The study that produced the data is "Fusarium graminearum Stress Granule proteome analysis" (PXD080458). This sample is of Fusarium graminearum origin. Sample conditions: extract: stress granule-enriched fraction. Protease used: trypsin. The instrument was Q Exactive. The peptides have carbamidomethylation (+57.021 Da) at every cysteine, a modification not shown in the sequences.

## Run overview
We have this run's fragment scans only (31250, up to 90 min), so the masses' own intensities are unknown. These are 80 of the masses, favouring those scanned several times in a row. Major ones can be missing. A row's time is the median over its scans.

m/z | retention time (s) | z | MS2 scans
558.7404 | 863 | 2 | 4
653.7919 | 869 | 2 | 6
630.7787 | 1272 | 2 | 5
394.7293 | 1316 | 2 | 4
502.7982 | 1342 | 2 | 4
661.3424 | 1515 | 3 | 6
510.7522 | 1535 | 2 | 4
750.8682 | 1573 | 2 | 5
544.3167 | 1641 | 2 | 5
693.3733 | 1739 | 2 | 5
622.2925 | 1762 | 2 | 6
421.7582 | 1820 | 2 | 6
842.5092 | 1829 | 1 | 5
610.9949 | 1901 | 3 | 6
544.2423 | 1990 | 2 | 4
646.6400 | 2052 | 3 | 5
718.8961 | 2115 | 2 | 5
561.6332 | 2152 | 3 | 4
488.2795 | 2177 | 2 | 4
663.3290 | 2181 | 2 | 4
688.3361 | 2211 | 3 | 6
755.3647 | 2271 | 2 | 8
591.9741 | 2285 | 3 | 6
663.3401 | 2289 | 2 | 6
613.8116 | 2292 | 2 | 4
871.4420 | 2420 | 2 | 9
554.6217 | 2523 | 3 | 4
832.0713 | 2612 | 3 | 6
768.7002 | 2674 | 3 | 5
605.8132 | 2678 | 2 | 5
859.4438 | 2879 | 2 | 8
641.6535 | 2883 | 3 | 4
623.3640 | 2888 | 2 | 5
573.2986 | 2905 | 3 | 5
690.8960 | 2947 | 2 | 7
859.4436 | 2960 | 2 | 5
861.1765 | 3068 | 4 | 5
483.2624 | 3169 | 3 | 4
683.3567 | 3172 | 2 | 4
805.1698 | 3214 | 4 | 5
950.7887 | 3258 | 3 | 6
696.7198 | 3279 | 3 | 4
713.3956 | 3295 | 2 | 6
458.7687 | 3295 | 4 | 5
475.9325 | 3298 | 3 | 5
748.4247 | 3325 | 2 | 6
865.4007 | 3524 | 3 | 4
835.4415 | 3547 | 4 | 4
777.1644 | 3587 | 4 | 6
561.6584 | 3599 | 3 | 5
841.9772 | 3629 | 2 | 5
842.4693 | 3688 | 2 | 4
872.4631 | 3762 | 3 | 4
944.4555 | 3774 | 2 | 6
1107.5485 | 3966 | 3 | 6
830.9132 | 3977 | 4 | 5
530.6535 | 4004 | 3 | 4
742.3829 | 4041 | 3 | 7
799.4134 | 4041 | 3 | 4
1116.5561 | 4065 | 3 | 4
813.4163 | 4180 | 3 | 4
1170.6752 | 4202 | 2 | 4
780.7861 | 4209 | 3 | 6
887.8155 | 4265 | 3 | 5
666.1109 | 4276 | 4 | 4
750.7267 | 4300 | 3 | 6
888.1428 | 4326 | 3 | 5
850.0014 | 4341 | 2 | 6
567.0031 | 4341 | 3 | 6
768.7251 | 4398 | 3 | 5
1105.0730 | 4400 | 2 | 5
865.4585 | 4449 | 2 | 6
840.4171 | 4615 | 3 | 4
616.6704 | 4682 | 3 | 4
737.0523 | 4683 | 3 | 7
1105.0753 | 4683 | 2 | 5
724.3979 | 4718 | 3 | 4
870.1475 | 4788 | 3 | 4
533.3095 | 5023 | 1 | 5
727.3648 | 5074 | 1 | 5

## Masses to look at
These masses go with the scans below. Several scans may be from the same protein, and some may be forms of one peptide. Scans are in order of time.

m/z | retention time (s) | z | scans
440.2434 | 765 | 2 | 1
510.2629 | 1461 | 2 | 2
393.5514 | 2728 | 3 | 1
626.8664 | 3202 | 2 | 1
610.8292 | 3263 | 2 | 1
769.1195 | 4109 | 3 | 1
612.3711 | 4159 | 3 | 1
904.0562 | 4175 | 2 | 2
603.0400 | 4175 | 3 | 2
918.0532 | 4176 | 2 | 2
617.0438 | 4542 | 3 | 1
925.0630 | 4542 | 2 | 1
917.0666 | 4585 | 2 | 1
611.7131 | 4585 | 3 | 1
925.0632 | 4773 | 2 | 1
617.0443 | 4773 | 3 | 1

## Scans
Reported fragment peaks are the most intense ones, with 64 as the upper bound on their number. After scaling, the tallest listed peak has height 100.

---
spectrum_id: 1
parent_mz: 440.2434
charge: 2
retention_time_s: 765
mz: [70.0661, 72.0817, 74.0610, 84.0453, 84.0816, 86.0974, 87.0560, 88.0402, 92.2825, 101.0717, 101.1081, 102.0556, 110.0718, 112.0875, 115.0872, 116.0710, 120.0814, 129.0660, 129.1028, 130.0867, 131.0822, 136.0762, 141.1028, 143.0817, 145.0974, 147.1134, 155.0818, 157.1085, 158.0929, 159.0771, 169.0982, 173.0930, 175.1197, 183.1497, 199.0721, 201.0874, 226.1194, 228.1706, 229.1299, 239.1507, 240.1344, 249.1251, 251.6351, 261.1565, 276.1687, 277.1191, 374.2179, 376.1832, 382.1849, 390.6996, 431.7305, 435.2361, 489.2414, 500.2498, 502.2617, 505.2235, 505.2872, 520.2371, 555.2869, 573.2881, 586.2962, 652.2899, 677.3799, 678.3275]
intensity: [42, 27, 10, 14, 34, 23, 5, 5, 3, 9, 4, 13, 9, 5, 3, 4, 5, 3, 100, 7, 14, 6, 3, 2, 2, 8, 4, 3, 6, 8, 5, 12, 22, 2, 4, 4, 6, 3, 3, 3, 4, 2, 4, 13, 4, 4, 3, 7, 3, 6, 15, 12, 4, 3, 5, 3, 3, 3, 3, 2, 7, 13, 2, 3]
Peak identities: nothing assigned
Putative peptide: no confident match

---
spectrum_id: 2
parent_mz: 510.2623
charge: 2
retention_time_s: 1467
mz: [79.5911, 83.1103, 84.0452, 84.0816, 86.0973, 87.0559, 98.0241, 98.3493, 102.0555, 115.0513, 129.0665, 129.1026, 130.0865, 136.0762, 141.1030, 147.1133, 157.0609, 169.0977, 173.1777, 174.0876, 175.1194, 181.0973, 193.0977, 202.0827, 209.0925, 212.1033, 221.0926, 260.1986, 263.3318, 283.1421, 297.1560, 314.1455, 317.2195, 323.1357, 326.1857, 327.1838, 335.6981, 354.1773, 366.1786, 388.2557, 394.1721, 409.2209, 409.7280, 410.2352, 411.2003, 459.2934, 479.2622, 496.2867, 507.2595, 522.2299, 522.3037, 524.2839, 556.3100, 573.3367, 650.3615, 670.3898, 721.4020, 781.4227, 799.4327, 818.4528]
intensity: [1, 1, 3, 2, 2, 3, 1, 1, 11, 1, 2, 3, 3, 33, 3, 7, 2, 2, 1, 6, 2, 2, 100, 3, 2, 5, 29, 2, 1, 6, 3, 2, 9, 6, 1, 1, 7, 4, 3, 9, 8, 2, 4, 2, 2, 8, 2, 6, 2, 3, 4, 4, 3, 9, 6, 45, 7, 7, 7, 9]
Peak identities: [(147.1133, "y1"), (260.1986, "y2"), (317.2195, "y3"), (388.2557, "y4"), (459.2934, "y5"), (573.3367, "y6"), (670.3898, "y7"), (335.6981, "y7²⁺"), (799.4327, "y8"), (221.0926, "b2"), (129.1026, "y1-H2O"), (130.0865, "y1-NH3"), (556.3100, "y6-NH3"), (327.1838, "y7-NH3²⁺"), (781.4227, "y8-H2O"), (193.0977, "a2"), (129.0665, "internal AG"), (212.1033, "internal PN"), (283.1421, "internal PNA"), (314.1455, "internal NAAG"), (354.1773, "internal PNAA"), (411.2003, "internal PNAAG"), (524.2839, "internal PNAAGL"), (84.0452, "imm. E-H2O"), (84.0816, "imm. K-NH3"), (86.0973, "imm. L/I"), (87.0559, "imm. N"), (102.0555, "imm. E"), (136.0762, "imm. Y")]
Putative peptide: GYEPNAAGLK [very strong, 99%]

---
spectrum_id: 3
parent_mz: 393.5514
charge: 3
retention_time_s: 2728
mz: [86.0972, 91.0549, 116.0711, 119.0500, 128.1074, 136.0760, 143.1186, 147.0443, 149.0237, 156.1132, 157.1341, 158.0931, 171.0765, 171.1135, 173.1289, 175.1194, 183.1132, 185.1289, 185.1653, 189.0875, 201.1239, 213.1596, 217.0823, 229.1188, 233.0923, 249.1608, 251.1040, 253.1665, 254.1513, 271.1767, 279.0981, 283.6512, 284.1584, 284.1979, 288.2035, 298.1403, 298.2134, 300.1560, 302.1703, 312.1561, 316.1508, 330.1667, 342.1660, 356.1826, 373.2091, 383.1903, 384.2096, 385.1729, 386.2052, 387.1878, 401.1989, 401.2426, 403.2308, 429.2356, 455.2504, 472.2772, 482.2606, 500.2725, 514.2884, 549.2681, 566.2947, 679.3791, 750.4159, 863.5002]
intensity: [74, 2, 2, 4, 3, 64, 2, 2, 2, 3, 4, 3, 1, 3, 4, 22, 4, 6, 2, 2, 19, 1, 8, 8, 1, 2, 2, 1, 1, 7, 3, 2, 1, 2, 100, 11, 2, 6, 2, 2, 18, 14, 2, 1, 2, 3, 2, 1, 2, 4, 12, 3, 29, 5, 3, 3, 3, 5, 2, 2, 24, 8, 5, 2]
Peak identities: [(175.1194, "y1"), (288.2035, "y2"), (403.2308, "y3"), (566.2947, "y4"), (283.6512, "y4²⁺"), (679.3791, "y5"), (750.4159, "y6"), (863.5002, "y7"), (201.1239, "b2"), (316.1508, "b3"), (429.2356, "b4"), (500.2725, "b5"), (158.0931, "y1-NH3"), (271.1767, "y2-NH3"), (386.2052, "y3-NH3"), (549.2681, "y4-NH3"), (183.1132, "b2-H2O"), (298.1403, "b3-H2O"), (482.2606, "b5-H2O"), (173.1289, "a2"), (401.2426, "a4"), (472.2772, "a5"), (157.1341, "internal LA-CO"), (185.1289, "internal LA"), (189.0875, "internal TD-CO"), (217.0823, "internal TD"), (229.1188, "internal DL"), (251.1040, "internal YD-CO"), (279.0981, "internal YD"), (298.2134, "internal LAL"), (300.1560, "internal DLA"), (312.1561, "internal TDL-H2O"), (330.1667, "internal TDL"), (86.0972, "imm. L/I"), (136.0760, "imm. Y")]
Putative peptide: VTDLALYDIR [very strong, 99%]

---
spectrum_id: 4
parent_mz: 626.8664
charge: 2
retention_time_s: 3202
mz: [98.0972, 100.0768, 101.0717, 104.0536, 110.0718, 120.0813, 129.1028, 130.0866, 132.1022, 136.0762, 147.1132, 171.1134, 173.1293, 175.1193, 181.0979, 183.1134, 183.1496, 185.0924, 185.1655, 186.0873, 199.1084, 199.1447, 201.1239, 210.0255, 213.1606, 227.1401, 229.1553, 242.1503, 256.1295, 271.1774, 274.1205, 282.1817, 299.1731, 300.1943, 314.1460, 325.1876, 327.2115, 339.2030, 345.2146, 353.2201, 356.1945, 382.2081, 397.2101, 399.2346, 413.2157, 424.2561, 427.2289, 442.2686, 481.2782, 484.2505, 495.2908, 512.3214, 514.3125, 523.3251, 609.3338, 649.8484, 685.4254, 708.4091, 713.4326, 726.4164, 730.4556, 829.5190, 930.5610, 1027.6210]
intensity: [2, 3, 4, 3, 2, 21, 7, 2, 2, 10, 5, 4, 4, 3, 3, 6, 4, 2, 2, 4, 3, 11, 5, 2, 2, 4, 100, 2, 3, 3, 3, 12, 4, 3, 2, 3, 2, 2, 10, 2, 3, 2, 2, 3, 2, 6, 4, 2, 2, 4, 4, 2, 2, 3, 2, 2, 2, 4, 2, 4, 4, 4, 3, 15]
Peak identities: [(132.1022, "y1"), (229.1553, "y2"), (201.1239, "b2"), (300.1943, "b3"), (726.4164, "b9"), (339.2030, "y3-H2O"), (397.2101, "y4-NH3"), (183.1134, "b2-H2O"), (282.1817, "b3-H2O"), (523.3251, "b6-H2O"), (708.4091, "b9-H2O"), (173.1293, "a2"), (171.1134, "internal LG"), (185.1655, "internal VL-CO"), (186.0873, "internal GQ"), (213.1606, "internal VL"), (242.1503, "internal LGA"), (299.1731, "internal IGQ"), (356.1945, "internal GIGQ"), (101.0717, "imm. Q")]
Putative peptide: VTVLGAAGGIGQPL [strong, 85%]; else another sequence or form [very weak, 15%]

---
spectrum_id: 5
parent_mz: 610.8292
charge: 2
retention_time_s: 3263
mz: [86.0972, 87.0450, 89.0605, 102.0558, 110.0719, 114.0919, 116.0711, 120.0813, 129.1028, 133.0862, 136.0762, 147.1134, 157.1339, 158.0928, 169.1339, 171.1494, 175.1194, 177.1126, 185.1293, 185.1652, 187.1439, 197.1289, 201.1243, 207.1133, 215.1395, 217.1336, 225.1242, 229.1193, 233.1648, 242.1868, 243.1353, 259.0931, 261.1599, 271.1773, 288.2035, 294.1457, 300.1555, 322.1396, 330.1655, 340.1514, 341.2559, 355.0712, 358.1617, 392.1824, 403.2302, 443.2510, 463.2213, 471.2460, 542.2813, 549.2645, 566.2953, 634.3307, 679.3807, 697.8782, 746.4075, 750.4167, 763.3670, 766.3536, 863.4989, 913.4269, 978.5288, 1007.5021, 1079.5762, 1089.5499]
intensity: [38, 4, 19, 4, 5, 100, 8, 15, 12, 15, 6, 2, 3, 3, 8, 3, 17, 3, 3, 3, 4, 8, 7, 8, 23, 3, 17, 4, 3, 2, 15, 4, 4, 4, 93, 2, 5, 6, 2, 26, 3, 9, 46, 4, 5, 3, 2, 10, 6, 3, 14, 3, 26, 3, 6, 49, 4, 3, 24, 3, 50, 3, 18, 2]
Compared with scan 3, the neutral mass is about 42.01 Da heavier. The peaks in common include that scan's y1, y2, y3, y4, y5, y6 and y7. Shifted by that mass: that scan's b2 to 243.1353, b3 to 358.1617, b4 to 471.2460, b5 to 542.2813.
Peak identities: [(175.1194, "y1"), (288.2035, "y2"), (403.2302, "y3"), (566.2953, "y4"), (679.3807, "y5"), (750.4167, "y6"), (863.4989, "y7"), (978.5288, "y8"), (1079.5762, "y9"), (243.1353, "b2"), (358.1617, "b3"), (471.2460, "b4"), (542.2813, "b5"), (158.0928, "y1-NH3"), (271.1773, "y2-NH3"), (549.2645, "y4-NH3"), (225.1242, "b2-H2O"), (340.1514, "b3-H2O"), (114.0919, "a1"), (215.1395, "a2"), (330.1655, "a3"), (443.2510, "a4"), (157.1339, "internal LA-CO"), (185.1293, "internal LA"), (201.1243, "internal DL-CO"), (229.1193, "internal DL"), (300.1555, "internal DLA"), (392.1824, "internal LYD"), (463.2213, "internal ALYD"), (86.0972, "imm. L/I"), (136.0762, "imm. Y")]
Putative peptide: [Acetyl]-VTDLALYDIR [strong, 90%]

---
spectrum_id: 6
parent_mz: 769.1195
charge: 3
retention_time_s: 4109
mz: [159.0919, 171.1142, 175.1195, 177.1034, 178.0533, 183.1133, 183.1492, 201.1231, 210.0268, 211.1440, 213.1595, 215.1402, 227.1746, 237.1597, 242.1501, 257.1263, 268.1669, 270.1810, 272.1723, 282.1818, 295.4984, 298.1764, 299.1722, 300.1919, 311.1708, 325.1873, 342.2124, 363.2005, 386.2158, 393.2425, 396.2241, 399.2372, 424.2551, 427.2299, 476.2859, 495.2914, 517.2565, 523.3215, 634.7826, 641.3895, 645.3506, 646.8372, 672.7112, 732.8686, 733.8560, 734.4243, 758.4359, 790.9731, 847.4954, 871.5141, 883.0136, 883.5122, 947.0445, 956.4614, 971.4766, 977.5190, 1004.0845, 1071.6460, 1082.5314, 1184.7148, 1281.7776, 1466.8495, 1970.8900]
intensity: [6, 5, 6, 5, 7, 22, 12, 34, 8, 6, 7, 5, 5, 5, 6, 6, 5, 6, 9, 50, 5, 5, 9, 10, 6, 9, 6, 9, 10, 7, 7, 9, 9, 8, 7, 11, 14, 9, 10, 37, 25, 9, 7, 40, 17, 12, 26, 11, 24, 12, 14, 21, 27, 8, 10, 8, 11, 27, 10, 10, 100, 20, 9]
Relative to scan 4, the neutral mass is about 1052.62 Da heavier. Recurring here: that scan's b2 and b3. Shifted by that mass: that scan's y1 to 1184.7148 (y10 here), y2 to 1281.7776 (y11 here).
Peak identities: [(175.1195, "y1"), (272.1723, "y2"), (386.2158, "y3"), (517.2565, "y4"), (645.3506, "y5"), (758.4359, "y6"), (871.5141, "y7"), (1071.6460, "y9"), (1184.7148, "y10"), (1281.7776, "y11"), (641.3895, "y11²⁺"), (1466.8495, "y13"), (847.4954, "y16²⁺"), (883.0136, "y17²⁺"), (947.0445, "y19²⁺"), (201.1231, "b2"), (300.1919, "b3"), (183.1133, "b2-H2O"), (282.1818, "b3-H2O"), (523.3215, "b6-H2O"), (171.1142, "internal LG"), (183.1492, "internal PL-CO"), (211.1440, "internal PL"), (213.1595, "internal VL"), (227.1746, "internal LL"), (242.1501, "internal LGA"), (257.1263, "internal GAAG"), (270.1810, "internal VLG"), (298.1764, "internal PLS"), (299.1722, "internal IGQ"), (396.2241, "internal IGQP"), (883.5122, "y17²⁺ isotope")]
Putative peptide: VTVLGAAGGIGQPLSLLLKMNPR [very strong, 99%]

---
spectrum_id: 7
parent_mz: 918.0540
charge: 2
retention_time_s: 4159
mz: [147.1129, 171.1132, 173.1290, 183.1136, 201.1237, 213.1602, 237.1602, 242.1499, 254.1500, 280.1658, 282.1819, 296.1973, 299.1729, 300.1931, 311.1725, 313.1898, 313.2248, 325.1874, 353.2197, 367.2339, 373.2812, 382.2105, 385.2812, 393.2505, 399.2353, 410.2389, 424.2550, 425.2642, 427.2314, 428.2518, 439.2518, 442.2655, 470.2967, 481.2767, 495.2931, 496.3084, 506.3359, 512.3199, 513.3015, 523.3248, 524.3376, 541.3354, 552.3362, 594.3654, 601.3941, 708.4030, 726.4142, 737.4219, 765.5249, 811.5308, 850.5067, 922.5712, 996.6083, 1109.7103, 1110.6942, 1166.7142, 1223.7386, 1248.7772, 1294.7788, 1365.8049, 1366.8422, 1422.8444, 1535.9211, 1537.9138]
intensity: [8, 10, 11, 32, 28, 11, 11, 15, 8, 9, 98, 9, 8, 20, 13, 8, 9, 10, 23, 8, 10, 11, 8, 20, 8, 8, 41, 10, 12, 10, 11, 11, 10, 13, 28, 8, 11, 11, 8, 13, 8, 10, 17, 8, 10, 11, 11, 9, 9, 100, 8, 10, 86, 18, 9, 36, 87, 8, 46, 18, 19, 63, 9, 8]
Relative to scan 6, the neutral mass is about 470.24 Da lighter. The peaks in common include that scan's b2 and b3. Moved by the same mass: scan 6's y9 to 601.3941 (y5 here), y11 to 811.5308 (y7 here), y13 to 996.6083 (y9 here).
Peak identities: [(147.1129, "y1"), (373.2812, "y3"), (601.3941, "y5"), (811.5308, "y7"), (996.6083, "y9"), (1166.7142, "y11"), (1223.7386, "y12"), (1294.7788, "y13"), (1365.8049, "y14"), (1422.8444, "y15"), (1535.9211, "y16"), (201.1237, "b2"), (300.1931, "b3"), (470.2967, "b5"), (541.3354, "b6"), (726.4142, "b9"), (922.5712, "y8-NH3"), (183.1136, "b2-H2O"), (282.1819, "b3-H2O"), (523.3248, "b6-H2O"), (594.3654, "b7-H2O"), (708.4030, "b9-H2O"), (173.1290, "a2"), (171.1132, "internal LG"), (213.1602, "internal VL"), (242.1499, "internal LGA"), (299.1729, "internal IGQ"), (313.1898, "internal LGAA"), (552.3362, "internal PLS[Formyl]LL")]
Putative peptide: VTVLGAAGGIGQPLS[Formyl]LLLK [strong, 85%]; else another sequence or form [very weak, 15%]

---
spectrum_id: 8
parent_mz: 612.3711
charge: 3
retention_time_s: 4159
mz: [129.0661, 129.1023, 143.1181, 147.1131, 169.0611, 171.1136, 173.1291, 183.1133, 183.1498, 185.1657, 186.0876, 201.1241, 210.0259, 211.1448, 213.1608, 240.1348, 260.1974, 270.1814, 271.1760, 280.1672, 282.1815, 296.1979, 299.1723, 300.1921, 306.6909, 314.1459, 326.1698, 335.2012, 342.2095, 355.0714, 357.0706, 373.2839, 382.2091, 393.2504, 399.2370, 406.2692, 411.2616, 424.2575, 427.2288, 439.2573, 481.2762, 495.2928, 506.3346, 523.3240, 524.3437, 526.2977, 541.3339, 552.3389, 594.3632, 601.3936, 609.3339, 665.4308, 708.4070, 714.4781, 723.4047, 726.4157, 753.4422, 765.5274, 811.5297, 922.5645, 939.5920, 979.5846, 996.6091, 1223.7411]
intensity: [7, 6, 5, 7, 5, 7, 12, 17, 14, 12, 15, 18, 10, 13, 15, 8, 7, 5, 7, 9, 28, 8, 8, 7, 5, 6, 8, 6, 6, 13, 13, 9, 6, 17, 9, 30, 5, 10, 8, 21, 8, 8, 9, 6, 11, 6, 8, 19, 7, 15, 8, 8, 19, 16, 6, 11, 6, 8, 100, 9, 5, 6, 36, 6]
The same neutral mass as scan 7, at another charge and at about the same time. Recurring here: scan 7's b6, b9, y1, y3, y5, y7, y9 and y12.
Peak identities: [(147.1131, "y1"), (260.1974, "y2"), (373.2839, "y3"), (601.3936, "y5"), (714.4781, "y6"), (811.5297, "y7"), (406.2692, "y7²⁺"), (939.5920, "y8"), (996.6091, "y9"), (1223.7411, "y12"), (201.1241, "b2"), (300.1921, "b3"), (541.3339, "b6"), (726.4157, "b9"), (129.1023, "y1-H2O"), (922.5645, "y8-NH3"), (979.5846, "y9-NH3"), (183.1133, "b2-H2O"), (282.1815, "b3-H2O"), (523.3240, "b6-H2O"), (594.3632, "b7-H2O"), (708.4070, "b9-H2O"), (173.1291, "a2"), (129.0661, "internal GA"), (143.1181, "internal LG-CO"), (171.1136, "internal LG"), (183.1498, "internal PL-CO"), (185.1657, "internal VL-CO"), (186.0876, "internal GQ"), (211.1448, "internal PL"), (213.1608, "internal VL"), (270.1814, "internal VLG"), (299.1723, "internal IGQ"), (326.1698, "internal PLS[Formyl]"), (439.2573, "internal PLS[Formyl]L"), (552.3389, "internal PLS[Formyl]LL")]
Putative peptide: VTVLGAAGGIGQPLS[Formyl]LLLK [strong, 85%]; else another sequence or form [very weak, 15%]

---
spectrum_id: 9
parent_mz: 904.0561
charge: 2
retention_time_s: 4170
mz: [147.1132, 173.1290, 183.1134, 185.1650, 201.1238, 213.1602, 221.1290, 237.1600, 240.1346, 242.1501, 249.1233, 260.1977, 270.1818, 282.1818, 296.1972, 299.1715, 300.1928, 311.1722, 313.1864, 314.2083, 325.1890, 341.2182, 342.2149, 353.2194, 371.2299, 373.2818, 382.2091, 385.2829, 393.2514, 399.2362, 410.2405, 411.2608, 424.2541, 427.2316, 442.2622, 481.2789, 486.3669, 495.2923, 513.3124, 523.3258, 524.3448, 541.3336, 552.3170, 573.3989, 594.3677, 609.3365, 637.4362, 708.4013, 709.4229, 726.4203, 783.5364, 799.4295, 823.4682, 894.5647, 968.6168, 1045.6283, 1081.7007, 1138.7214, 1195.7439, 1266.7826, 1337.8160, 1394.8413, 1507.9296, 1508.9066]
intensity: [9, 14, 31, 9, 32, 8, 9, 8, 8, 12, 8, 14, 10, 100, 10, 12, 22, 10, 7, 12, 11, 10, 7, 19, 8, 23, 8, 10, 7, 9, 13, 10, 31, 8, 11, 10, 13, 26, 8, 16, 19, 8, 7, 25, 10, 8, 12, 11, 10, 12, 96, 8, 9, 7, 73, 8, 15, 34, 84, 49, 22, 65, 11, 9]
Compared with scan 8, the neutral mass is about 27.99 Da lighter. The peaks in common include scan 8's b2, b3, b6, b9, y1, y2 and y3. Moved by the same mass: scan 8's y5 to 573.3989, y7 to 783.5364, y9 to 968.6168, y12 to 1195.7439.
Peak identities: [(147.1132, "y1"), (260.1977, "y2"), (373.2818, "y3"), (486.3669, "y4"), (573.3989, "y5"), (783.5364, "y7"), (968.6168, "y9"), (1081.7007, "y10"), (1138.7214, "y11"), (1195.7439, "y12"), (1266.7826, "y13"), (1337.8160, "y14"), (1394.8413, "y15"), (1507.9296, "y16"), (201.1238, "b2"), (300.1928, "b3"), (541.3336, "b6"), (726.4203, "b9"), (894.5647, "y8-NH3"), (183.1134, "b2-H2O"), (282.1818, "b3-H2O"), (523.3258, "b6-H2O"), (594.3677, "b7-H2O"), (708.4013, "b9-H2O"), (173.1290, "a2"), (185.1650, "internal VL-CO"), (213.1602, "internal VL"), (242.1501, "internal LGA"), (270.1818, "internal VLG"), (296.1972, "internal TVL-H2O"), (299.1715, "internal IGQ"), (313.1864, "internal LGAA"), (314.2083, "internal TVL"), (341.2182, "internal VLGA"), (371.2299, "internal TVLG"), (411.2608, "internal PLSL"), (524.3448, "internal PLSLL")]
Putative peptide: VTVLGAAGGIGQPLSLLLK [very strong, 99%]

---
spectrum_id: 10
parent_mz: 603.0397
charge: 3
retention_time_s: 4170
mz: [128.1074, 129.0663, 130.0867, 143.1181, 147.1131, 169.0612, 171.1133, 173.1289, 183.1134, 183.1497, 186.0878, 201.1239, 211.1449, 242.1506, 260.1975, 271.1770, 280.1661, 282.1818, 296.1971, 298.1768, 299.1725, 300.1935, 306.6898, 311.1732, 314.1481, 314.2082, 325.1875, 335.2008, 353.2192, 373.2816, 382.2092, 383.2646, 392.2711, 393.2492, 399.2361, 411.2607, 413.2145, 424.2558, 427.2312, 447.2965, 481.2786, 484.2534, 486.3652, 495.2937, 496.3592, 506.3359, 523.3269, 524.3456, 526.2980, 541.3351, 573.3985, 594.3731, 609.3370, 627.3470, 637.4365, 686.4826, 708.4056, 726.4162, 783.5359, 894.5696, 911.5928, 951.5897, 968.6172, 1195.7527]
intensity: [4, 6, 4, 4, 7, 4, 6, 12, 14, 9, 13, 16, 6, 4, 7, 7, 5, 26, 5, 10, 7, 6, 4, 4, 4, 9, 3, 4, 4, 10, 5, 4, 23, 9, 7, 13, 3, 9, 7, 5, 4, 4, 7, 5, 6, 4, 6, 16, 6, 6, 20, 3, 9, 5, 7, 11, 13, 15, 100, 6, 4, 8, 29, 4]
Same neutral mass as scan 9, at another charge and at about the same time. Shared peaks include scan 9's y1, y2, y3, y4, y5, y7, y9 and y12.
Peak identities: [(147.1131, "y1"), (260.1975, "y2"), (373.2816, "y3"), (486.3652, "y4"), (573.3985, "y5"), (686.4826, "y6"), (783.5359, "y7"), (392.2711, "y7²⁺"), (911.5928, "y8"), (968.6172, "y9"), (1195.7527, "y12"), (201.1239, "b2"), (300.1935, "b3"), (541.3351, "b6"), (726.4162, "b9"), (130.0867, "y1-NH3"), (383.2646, "y7-H2O²⁺"), (894.5696, "y8-NH3"), (447.2965, "y8-H2O²⁺"), (951.5897, "y9-NH3"), (183.1134, "b2-H2O"), (282.1818, "b3-H2O"), (523.3269, "b6-H2O"), (708.4056, "b9-H2O"), (173.1289, "a2"), (129.0663, "internal GA"), (143.1181, "internal LG-CO"), (171.1133, "internal LG"), (183.1497, "internal PL-CO"), (186.0878, "internal GQ"), (211.1449, "internal PL"), (242.1506, "internal LGA"), (280.1661, "internal PLS-H2O"), (296.1971, "internal TVL-H2O"), (298.1768, "internal PLS"), (299.1725, "internal IGQ"), (314.2082, "internal TVL"), (411.2607, "internal PLSL"), (524.3456, "internal PLSLL")]
Putative peptide: VTVLGAAGGIGQPLSLLLK [very strong, 99%]

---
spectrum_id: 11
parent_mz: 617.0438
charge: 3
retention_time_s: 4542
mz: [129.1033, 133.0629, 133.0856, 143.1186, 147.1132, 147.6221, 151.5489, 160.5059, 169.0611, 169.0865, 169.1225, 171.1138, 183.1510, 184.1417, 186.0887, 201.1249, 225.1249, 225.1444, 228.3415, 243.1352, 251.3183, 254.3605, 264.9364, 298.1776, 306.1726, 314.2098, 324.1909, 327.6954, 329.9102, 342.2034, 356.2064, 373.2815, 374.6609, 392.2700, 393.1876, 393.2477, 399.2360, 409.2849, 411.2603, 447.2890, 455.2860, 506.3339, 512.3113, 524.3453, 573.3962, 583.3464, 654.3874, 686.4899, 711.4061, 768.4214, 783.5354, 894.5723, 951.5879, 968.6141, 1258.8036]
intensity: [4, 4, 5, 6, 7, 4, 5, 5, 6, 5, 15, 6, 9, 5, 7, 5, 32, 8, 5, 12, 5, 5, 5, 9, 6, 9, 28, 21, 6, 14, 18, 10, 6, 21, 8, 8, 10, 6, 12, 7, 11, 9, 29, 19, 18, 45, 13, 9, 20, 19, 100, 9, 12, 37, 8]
Relative to scan 9, the neutral mass is about 42.01 Da heavier. Shared peaks include scan 9's y1, y3, y5, y7 and y9. Shifted by that mass: scan 9's b2 to 243.1352, b3 to 342.2034, b6 to 583.3464, b9 to 768.4214.
Peak identities: [(147.1132, "y1"), (373.2815, "y3"), (573.3962, "y5"), (686.4899, "y6"), (783.5354, "y7"), (392.2700, "y7²⁺"), (968.6141, "y9"), (243.1352, "b2"), (342.2034, "b3"), (455.2860, "b4"), (512.3113, "b5"), (583.3464, "b6"), (654.3874, "b7"), (711.4061, "b8"), (768.4214, "b9"), (129.1033, "y1-H2O"), (894.5723, "y8-NH3"), (447.2890, "y8-H2O²⁺"), (951.5879, "y9-NH3"), (225.1249, "b2-H2O"), (324.1909, "b3-H2O"), (314.2098, "a3"), (143.1186, "internal LG-CO"), (171.1138, "internal LG"), (186.0887, "internal GQ"), (201.1249, "internal TV"), (298.1776, "internal PLS"), (411.2603, "internal PLSL"), (524.3453, "internal PLSLL")]
Putative peptide: [Acetyl]-VTVLGAAGGIGQPLSLLLK [strong, 90%]

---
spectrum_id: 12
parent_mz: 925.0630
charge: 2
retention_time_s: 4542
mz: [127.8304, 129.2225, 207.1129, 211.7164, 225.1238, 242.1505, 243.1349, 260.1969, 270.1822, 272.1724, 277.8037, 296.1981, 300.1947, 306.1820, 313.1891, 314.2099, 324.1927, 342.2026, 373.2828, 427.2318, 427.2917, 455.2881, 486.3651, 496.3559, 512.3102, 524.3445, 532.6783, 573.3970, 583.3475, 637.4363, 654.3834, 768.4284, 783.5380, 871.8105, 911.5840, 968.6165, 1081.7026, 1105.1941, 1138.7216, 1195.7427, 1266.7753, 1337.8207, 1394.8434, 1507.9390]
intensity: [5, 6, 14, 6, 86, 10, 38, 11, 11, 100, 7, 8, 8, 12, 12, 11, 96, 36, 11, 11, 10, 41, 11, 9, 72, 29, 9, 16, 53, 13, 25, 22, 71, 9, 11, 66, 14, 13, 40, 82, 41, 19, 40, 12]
Same neutral mass as scan 11, at another charge and at about the same time. Shared peaks include that scan's b5, b6, b7, b9, y3, y5, y7 and y9.
Peak identities: [(260.1969, "y2"), (373.2828, "y3"), (486.3651, "y4"), (573.3970, "y5"), (783.5380, "y7"), (968.6165, "y9"), (1081.7026, "y10"), (1138.7216, "y11"), (1195.7427, "y12"), (1266.7753, "y13"), (1337.8207, "y14"), (1394.8434, "y15"), (1507.9390, "y16"), (243.1349, "b2"), (342.2026, "b3"), (455.2881, "b4"), (512.3102, "b5"), (583.3475, "b6"), (654.3834, "b7"), (768.4284, "b9"), (225.1238, "b2-H2O"), (324.1927, "b3-H2O"), (314.2099, "a3"), (427.2917, "a4"), (242.1505, "internal LGA"), (270.1822, "internal VLG"), (313.1891, "internal LGAA"), (524.3445, "internal PLSLL")]
Putative peptide: [Acetyl]-VTVLGAAGGIGQPLSLLLK [strong, 90%]

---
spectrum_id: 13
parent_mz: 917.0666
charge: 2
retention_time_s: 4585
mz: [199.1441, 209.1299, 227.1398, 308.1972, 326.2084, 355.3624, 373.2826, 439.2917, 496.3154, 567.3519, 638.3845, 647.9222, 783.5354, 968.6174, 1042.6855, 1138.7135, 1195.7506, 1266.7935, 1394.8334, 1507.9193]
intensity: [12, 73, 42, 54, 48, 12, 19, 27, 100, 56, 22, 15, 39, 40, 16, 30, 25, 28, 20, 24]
Against scan 9, the neutral mass is about 26.02 Da heavier. The peaks in common include scan 9's y3, y7, y9, y11, y12, y13, y15 and y16. Shifted by that mass: that scan's b2 to 227.1398, b3 to 326.2084, b6 to 567.3519.
Peak identities: [(373.2826, "y3"), (783.5354, "y7"), (968.6174, "y9"), (1138.7135, "y11"), (1195.7506, "y12"), (1266.7935, "y13"), (1394.8334, "y15"), (1507.9193, "y16"), (227.1398, "b2"), (326.2084, "b3"), (439.2917, "b4"), (496.3154, "b5"), (567.3519, "b6"), (638.3845, "b7"), (209.1299, "b2-H2O"), (308.1972, "b3-H2O"), (199.1441, "a2")]
Putative peptide: [Delta:H(2)C(2)]-VTVLGAAGGIGQPLSLLLK [strong, 90%]

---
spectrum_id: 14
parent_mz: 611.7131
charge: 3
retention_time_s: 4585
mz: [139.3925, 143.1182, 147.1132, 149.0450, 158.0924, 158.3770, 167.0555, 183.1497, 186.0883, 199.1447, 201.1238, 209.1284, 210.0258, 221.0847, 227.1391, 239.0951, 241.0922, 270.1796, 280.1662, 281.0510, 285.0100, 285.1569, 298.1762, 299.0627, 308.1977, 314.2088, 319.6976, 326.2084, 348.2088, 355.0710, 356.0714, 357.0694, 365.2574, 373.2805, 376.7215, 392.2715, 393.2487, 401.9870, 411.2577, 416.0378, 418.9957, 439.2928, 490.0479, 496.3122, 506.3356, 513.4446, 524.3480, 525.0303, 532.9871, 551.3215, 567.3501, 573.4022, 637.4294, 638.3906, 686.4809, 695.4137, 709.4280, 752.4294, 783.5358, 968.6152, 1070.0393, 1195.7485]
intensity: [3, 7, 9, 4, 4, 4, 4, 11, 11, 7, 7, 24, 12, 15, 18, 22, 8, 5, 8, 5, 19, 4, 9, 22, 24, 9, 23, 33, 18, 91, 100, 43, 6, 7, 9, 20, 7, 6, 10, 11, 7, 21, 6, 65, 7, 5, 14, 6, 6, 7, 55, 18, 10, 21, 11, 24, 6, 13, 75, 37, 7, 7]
The same neutral mass as scan 13, at another charge and at about the same time. Recurring here: that scan's b4, b5, b6, b7, y3, y7, y9 and y12.
Peak identities: [(147.1132, "y1"), (373.2805, "y3"), (573.4022, "y5"), (686.4809, "y6"), (783.5358, "y7"), (392.2715, "y7²⁺"), (968.6152, "y9"), (1195.7485, "y12"), (227.1391, "b2"), (326.2084, "b3"), (439.2928, "b4"), (496.3122, "b5"), (567.3501, "b6"), (638.3906, "b7"), (695.4137, "b8"), (752.4294, "b9"), (209.1284, "b2-H2O"), (308.1977, "b3-H2O"), (199.1447, "a2"), (158.0924, "internal GQ-CO"), (186.0883, "internal GQ"), (201.1238, "internal TV"), (270.1796, "internal VLG"), (280.1662, "internal PLS-H2O"), (285.1569, "internal GGIG"), (298.1762, "internal PLS"), (314.2088, "internal TVL"), (524.3480, "internal PLSLL"), (637.4294, "internal PLSLLL")]
Putative peptide: [Delta:H(2)C(2)]-VTVLGAAGGIGQPLSLLLK [strong, 90%]

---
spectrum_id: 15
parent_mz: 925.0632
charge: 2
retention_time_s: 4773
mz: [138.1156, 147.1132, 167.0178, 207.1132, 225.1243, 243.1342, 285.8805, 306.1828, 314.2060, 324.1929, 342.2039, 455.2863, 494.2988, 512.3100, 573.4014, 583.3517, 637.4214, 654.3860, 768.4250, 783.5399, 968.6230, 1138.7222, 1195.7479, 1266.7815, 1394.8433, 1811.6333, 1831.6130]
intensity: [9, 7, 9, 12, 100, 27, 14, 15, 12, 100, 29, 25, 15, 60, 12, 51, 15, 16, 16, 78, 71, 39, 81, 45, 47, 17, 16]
The same precursor as scan 12, but 4 min later. Shared peaks include scan 12's b9, y5, y7, y9, y11, y12, y13 and y15.
Peak identities: [(147.1132, "y1"), (573.4014, "y5"), (783.5399, "y7"), (968.6230, "y9"), (1138.7222, "y11"), (1195.7479, "y12"), (1266.7815, "y13"), (1394.8433, "y15"), (243.1342, "b2"), (342.2039, "b3"), (455.2863, "b4"), (512.3100, "b5"), (583.3517, "b6"), (654.3860, "b7"), (768.4250, "b9"), (225.1243, "b2-H2O"), (324.1929, "b3-H2O"), (494.2988, "b5-H2O"), (314.2060, "a3")]
Putative peptide: [Acetyl]-VTVLGAAGGIGQPLSLLLK [strong, 90%]

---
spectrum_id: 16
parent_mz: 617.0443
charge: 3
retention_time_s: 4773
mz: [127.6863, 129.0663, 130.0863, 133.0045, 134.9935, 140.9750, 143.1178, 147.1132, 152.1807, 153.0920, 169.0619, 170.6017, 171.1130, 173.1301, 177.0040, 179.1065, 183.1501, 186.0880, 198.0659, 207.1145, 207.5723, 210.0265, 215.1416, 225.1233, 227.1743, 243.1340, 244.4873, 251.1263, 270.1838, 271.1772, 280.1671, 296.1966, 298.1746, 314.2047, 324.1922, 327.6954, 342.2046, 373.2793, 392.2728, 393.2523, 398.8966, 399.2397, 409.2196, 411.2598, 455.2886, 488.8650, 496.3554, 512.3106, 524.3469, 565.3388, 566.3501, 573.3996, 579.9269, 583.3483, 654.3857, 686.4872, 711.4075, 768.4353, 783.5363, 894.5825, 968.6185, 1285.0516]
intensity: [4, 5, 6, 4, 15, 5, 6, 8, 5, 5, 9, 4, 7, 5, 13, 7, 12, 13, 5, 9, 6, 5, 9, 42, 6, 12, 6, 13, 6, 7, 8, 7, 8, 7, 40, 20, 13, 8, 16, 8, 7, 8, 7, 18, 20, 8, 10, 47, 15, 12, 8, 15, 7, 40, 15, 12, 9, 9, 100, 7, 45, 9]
Same neutral mass as scan 12, in a different charge state, but 4 min later. Recurring here: that scan's b5, b6, b7, b9, y3, y5, y7 and y9.
Peak identities: [(147.1132, "y1"), (373.2793, "y3"), (573.3996, "y5"), (686.4872, "y6"), (783.5363, "y7"), (392.2728, "y7²⁺"), (968.6185, "y9"), (243.1340, "b2"), (342.2046, "b3"), (455.2886, "b4"), (512.3106, "b5"), (583.3483, "b6"), (654.3857, "b7"), (711.4075, "b8"), (768.4353, "b9"), (130.0863, "y1-NH3"), (225.1233, "b2-H2O"), (324.1922, "b3-H2O"), (565.3388, "b6-H2O"), (215.1416, "a2"), (129.0663, "internal GA"), (143.1178, "internal LG-CO"), (171.1130, "internal LG"), (186.0880, "internal GQ"), (227.1743, "internal LL"), (270.1838, "internal VLG"), (411.2598, "internal PLSL"), (524.3469, "internal PLSLL")]
Putative peptide: [Acetyl]-VTVLGAAGGIGQPLSLLLK [strong, 90%]

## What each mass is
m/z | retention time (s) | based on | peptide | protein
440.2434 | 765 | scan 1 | unknown | -
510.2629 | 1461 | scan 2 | GYEPNAAGLK | Malate dehydrogenase (A0A2H3HBP4)
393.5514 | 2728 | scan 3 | VTDLALYDIR | Malate dehydrogenase (A0A2H3HBP4)
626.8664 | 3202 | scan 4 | VTVLGAAGGIGQPL | Malate dehydrogenase (A0A2H3HBP4)
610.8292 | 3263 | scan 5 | [Acetyl]-VTDLALYDIR | Malate dehydrogenase (A0A2H3HBP4)
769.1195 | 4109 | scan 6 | VTVLGAAGGIGQPLSLLLKMNPR | Malate dehydrogenase (A0A2H3HBP4)
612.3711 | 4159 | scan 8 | VTVLGAAGGIGQPLS[Formyl]LLLK | Malate dehydrogenase (A0A2H3HBP4)
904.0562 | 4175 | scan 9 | VTVLGAAGGIGQPLSLLLK | Malate dehydrogenase (A0A2H3HBP4)
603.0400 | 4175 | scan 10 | VTVLGAAGGIGQPLSLLLK | Malate dehydrogenase (A0A2H3HBP4)
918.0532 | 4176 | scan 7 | VTVLGAAGGIGQPLS[Formyl]LLLK | Malate dehydrogenase (A0A2H3HBP4)
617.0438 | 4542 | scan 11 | [Acetyl]-VTVLGAAGGIGQPLSLLLK | Malate dehydrogenase (A0A2H3HBP4)
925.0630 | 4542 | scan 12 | [Acetyl]-VTVLGAAGGIGQPLSLLLK | Malate dehydrogenase (A0A2H3HBP4)
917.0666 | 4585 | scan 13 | [Delta:H(2)C(2)]-VTVLGAAGGIGQPLSLLLK | Malate dehydrogenase (A0A2H3HBP4)
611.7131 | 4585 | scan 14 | [Delta:H(2)C(2)]-VTVLGAAGGIGQPLSLLLK | Malate dehydrogenase (A0A2H3HBP4)
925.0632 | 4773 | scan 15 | [Acetyl]-VTVLGAAGGIGQPLSLLLK | Malate dehydrogenase (A0A2H3HBP4)
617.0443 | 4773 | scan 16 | [Acetyl]-VTVLGAAGGIGQPLSLLLK | Malate dehydrogenase (A0A2H3HBP4)

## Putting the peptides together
- Scans 2, 3, 4, 5, 6, 7, 8, 9, 10, 11, 12, 13, 14, 15 and 16: 5 peptides of Malate dehydrogenase (FUG_LOCUS477691, A0A2H3HBP4, Gibberella zeae). These scans cover residues 22-54 and 74-83 of its 336 residues.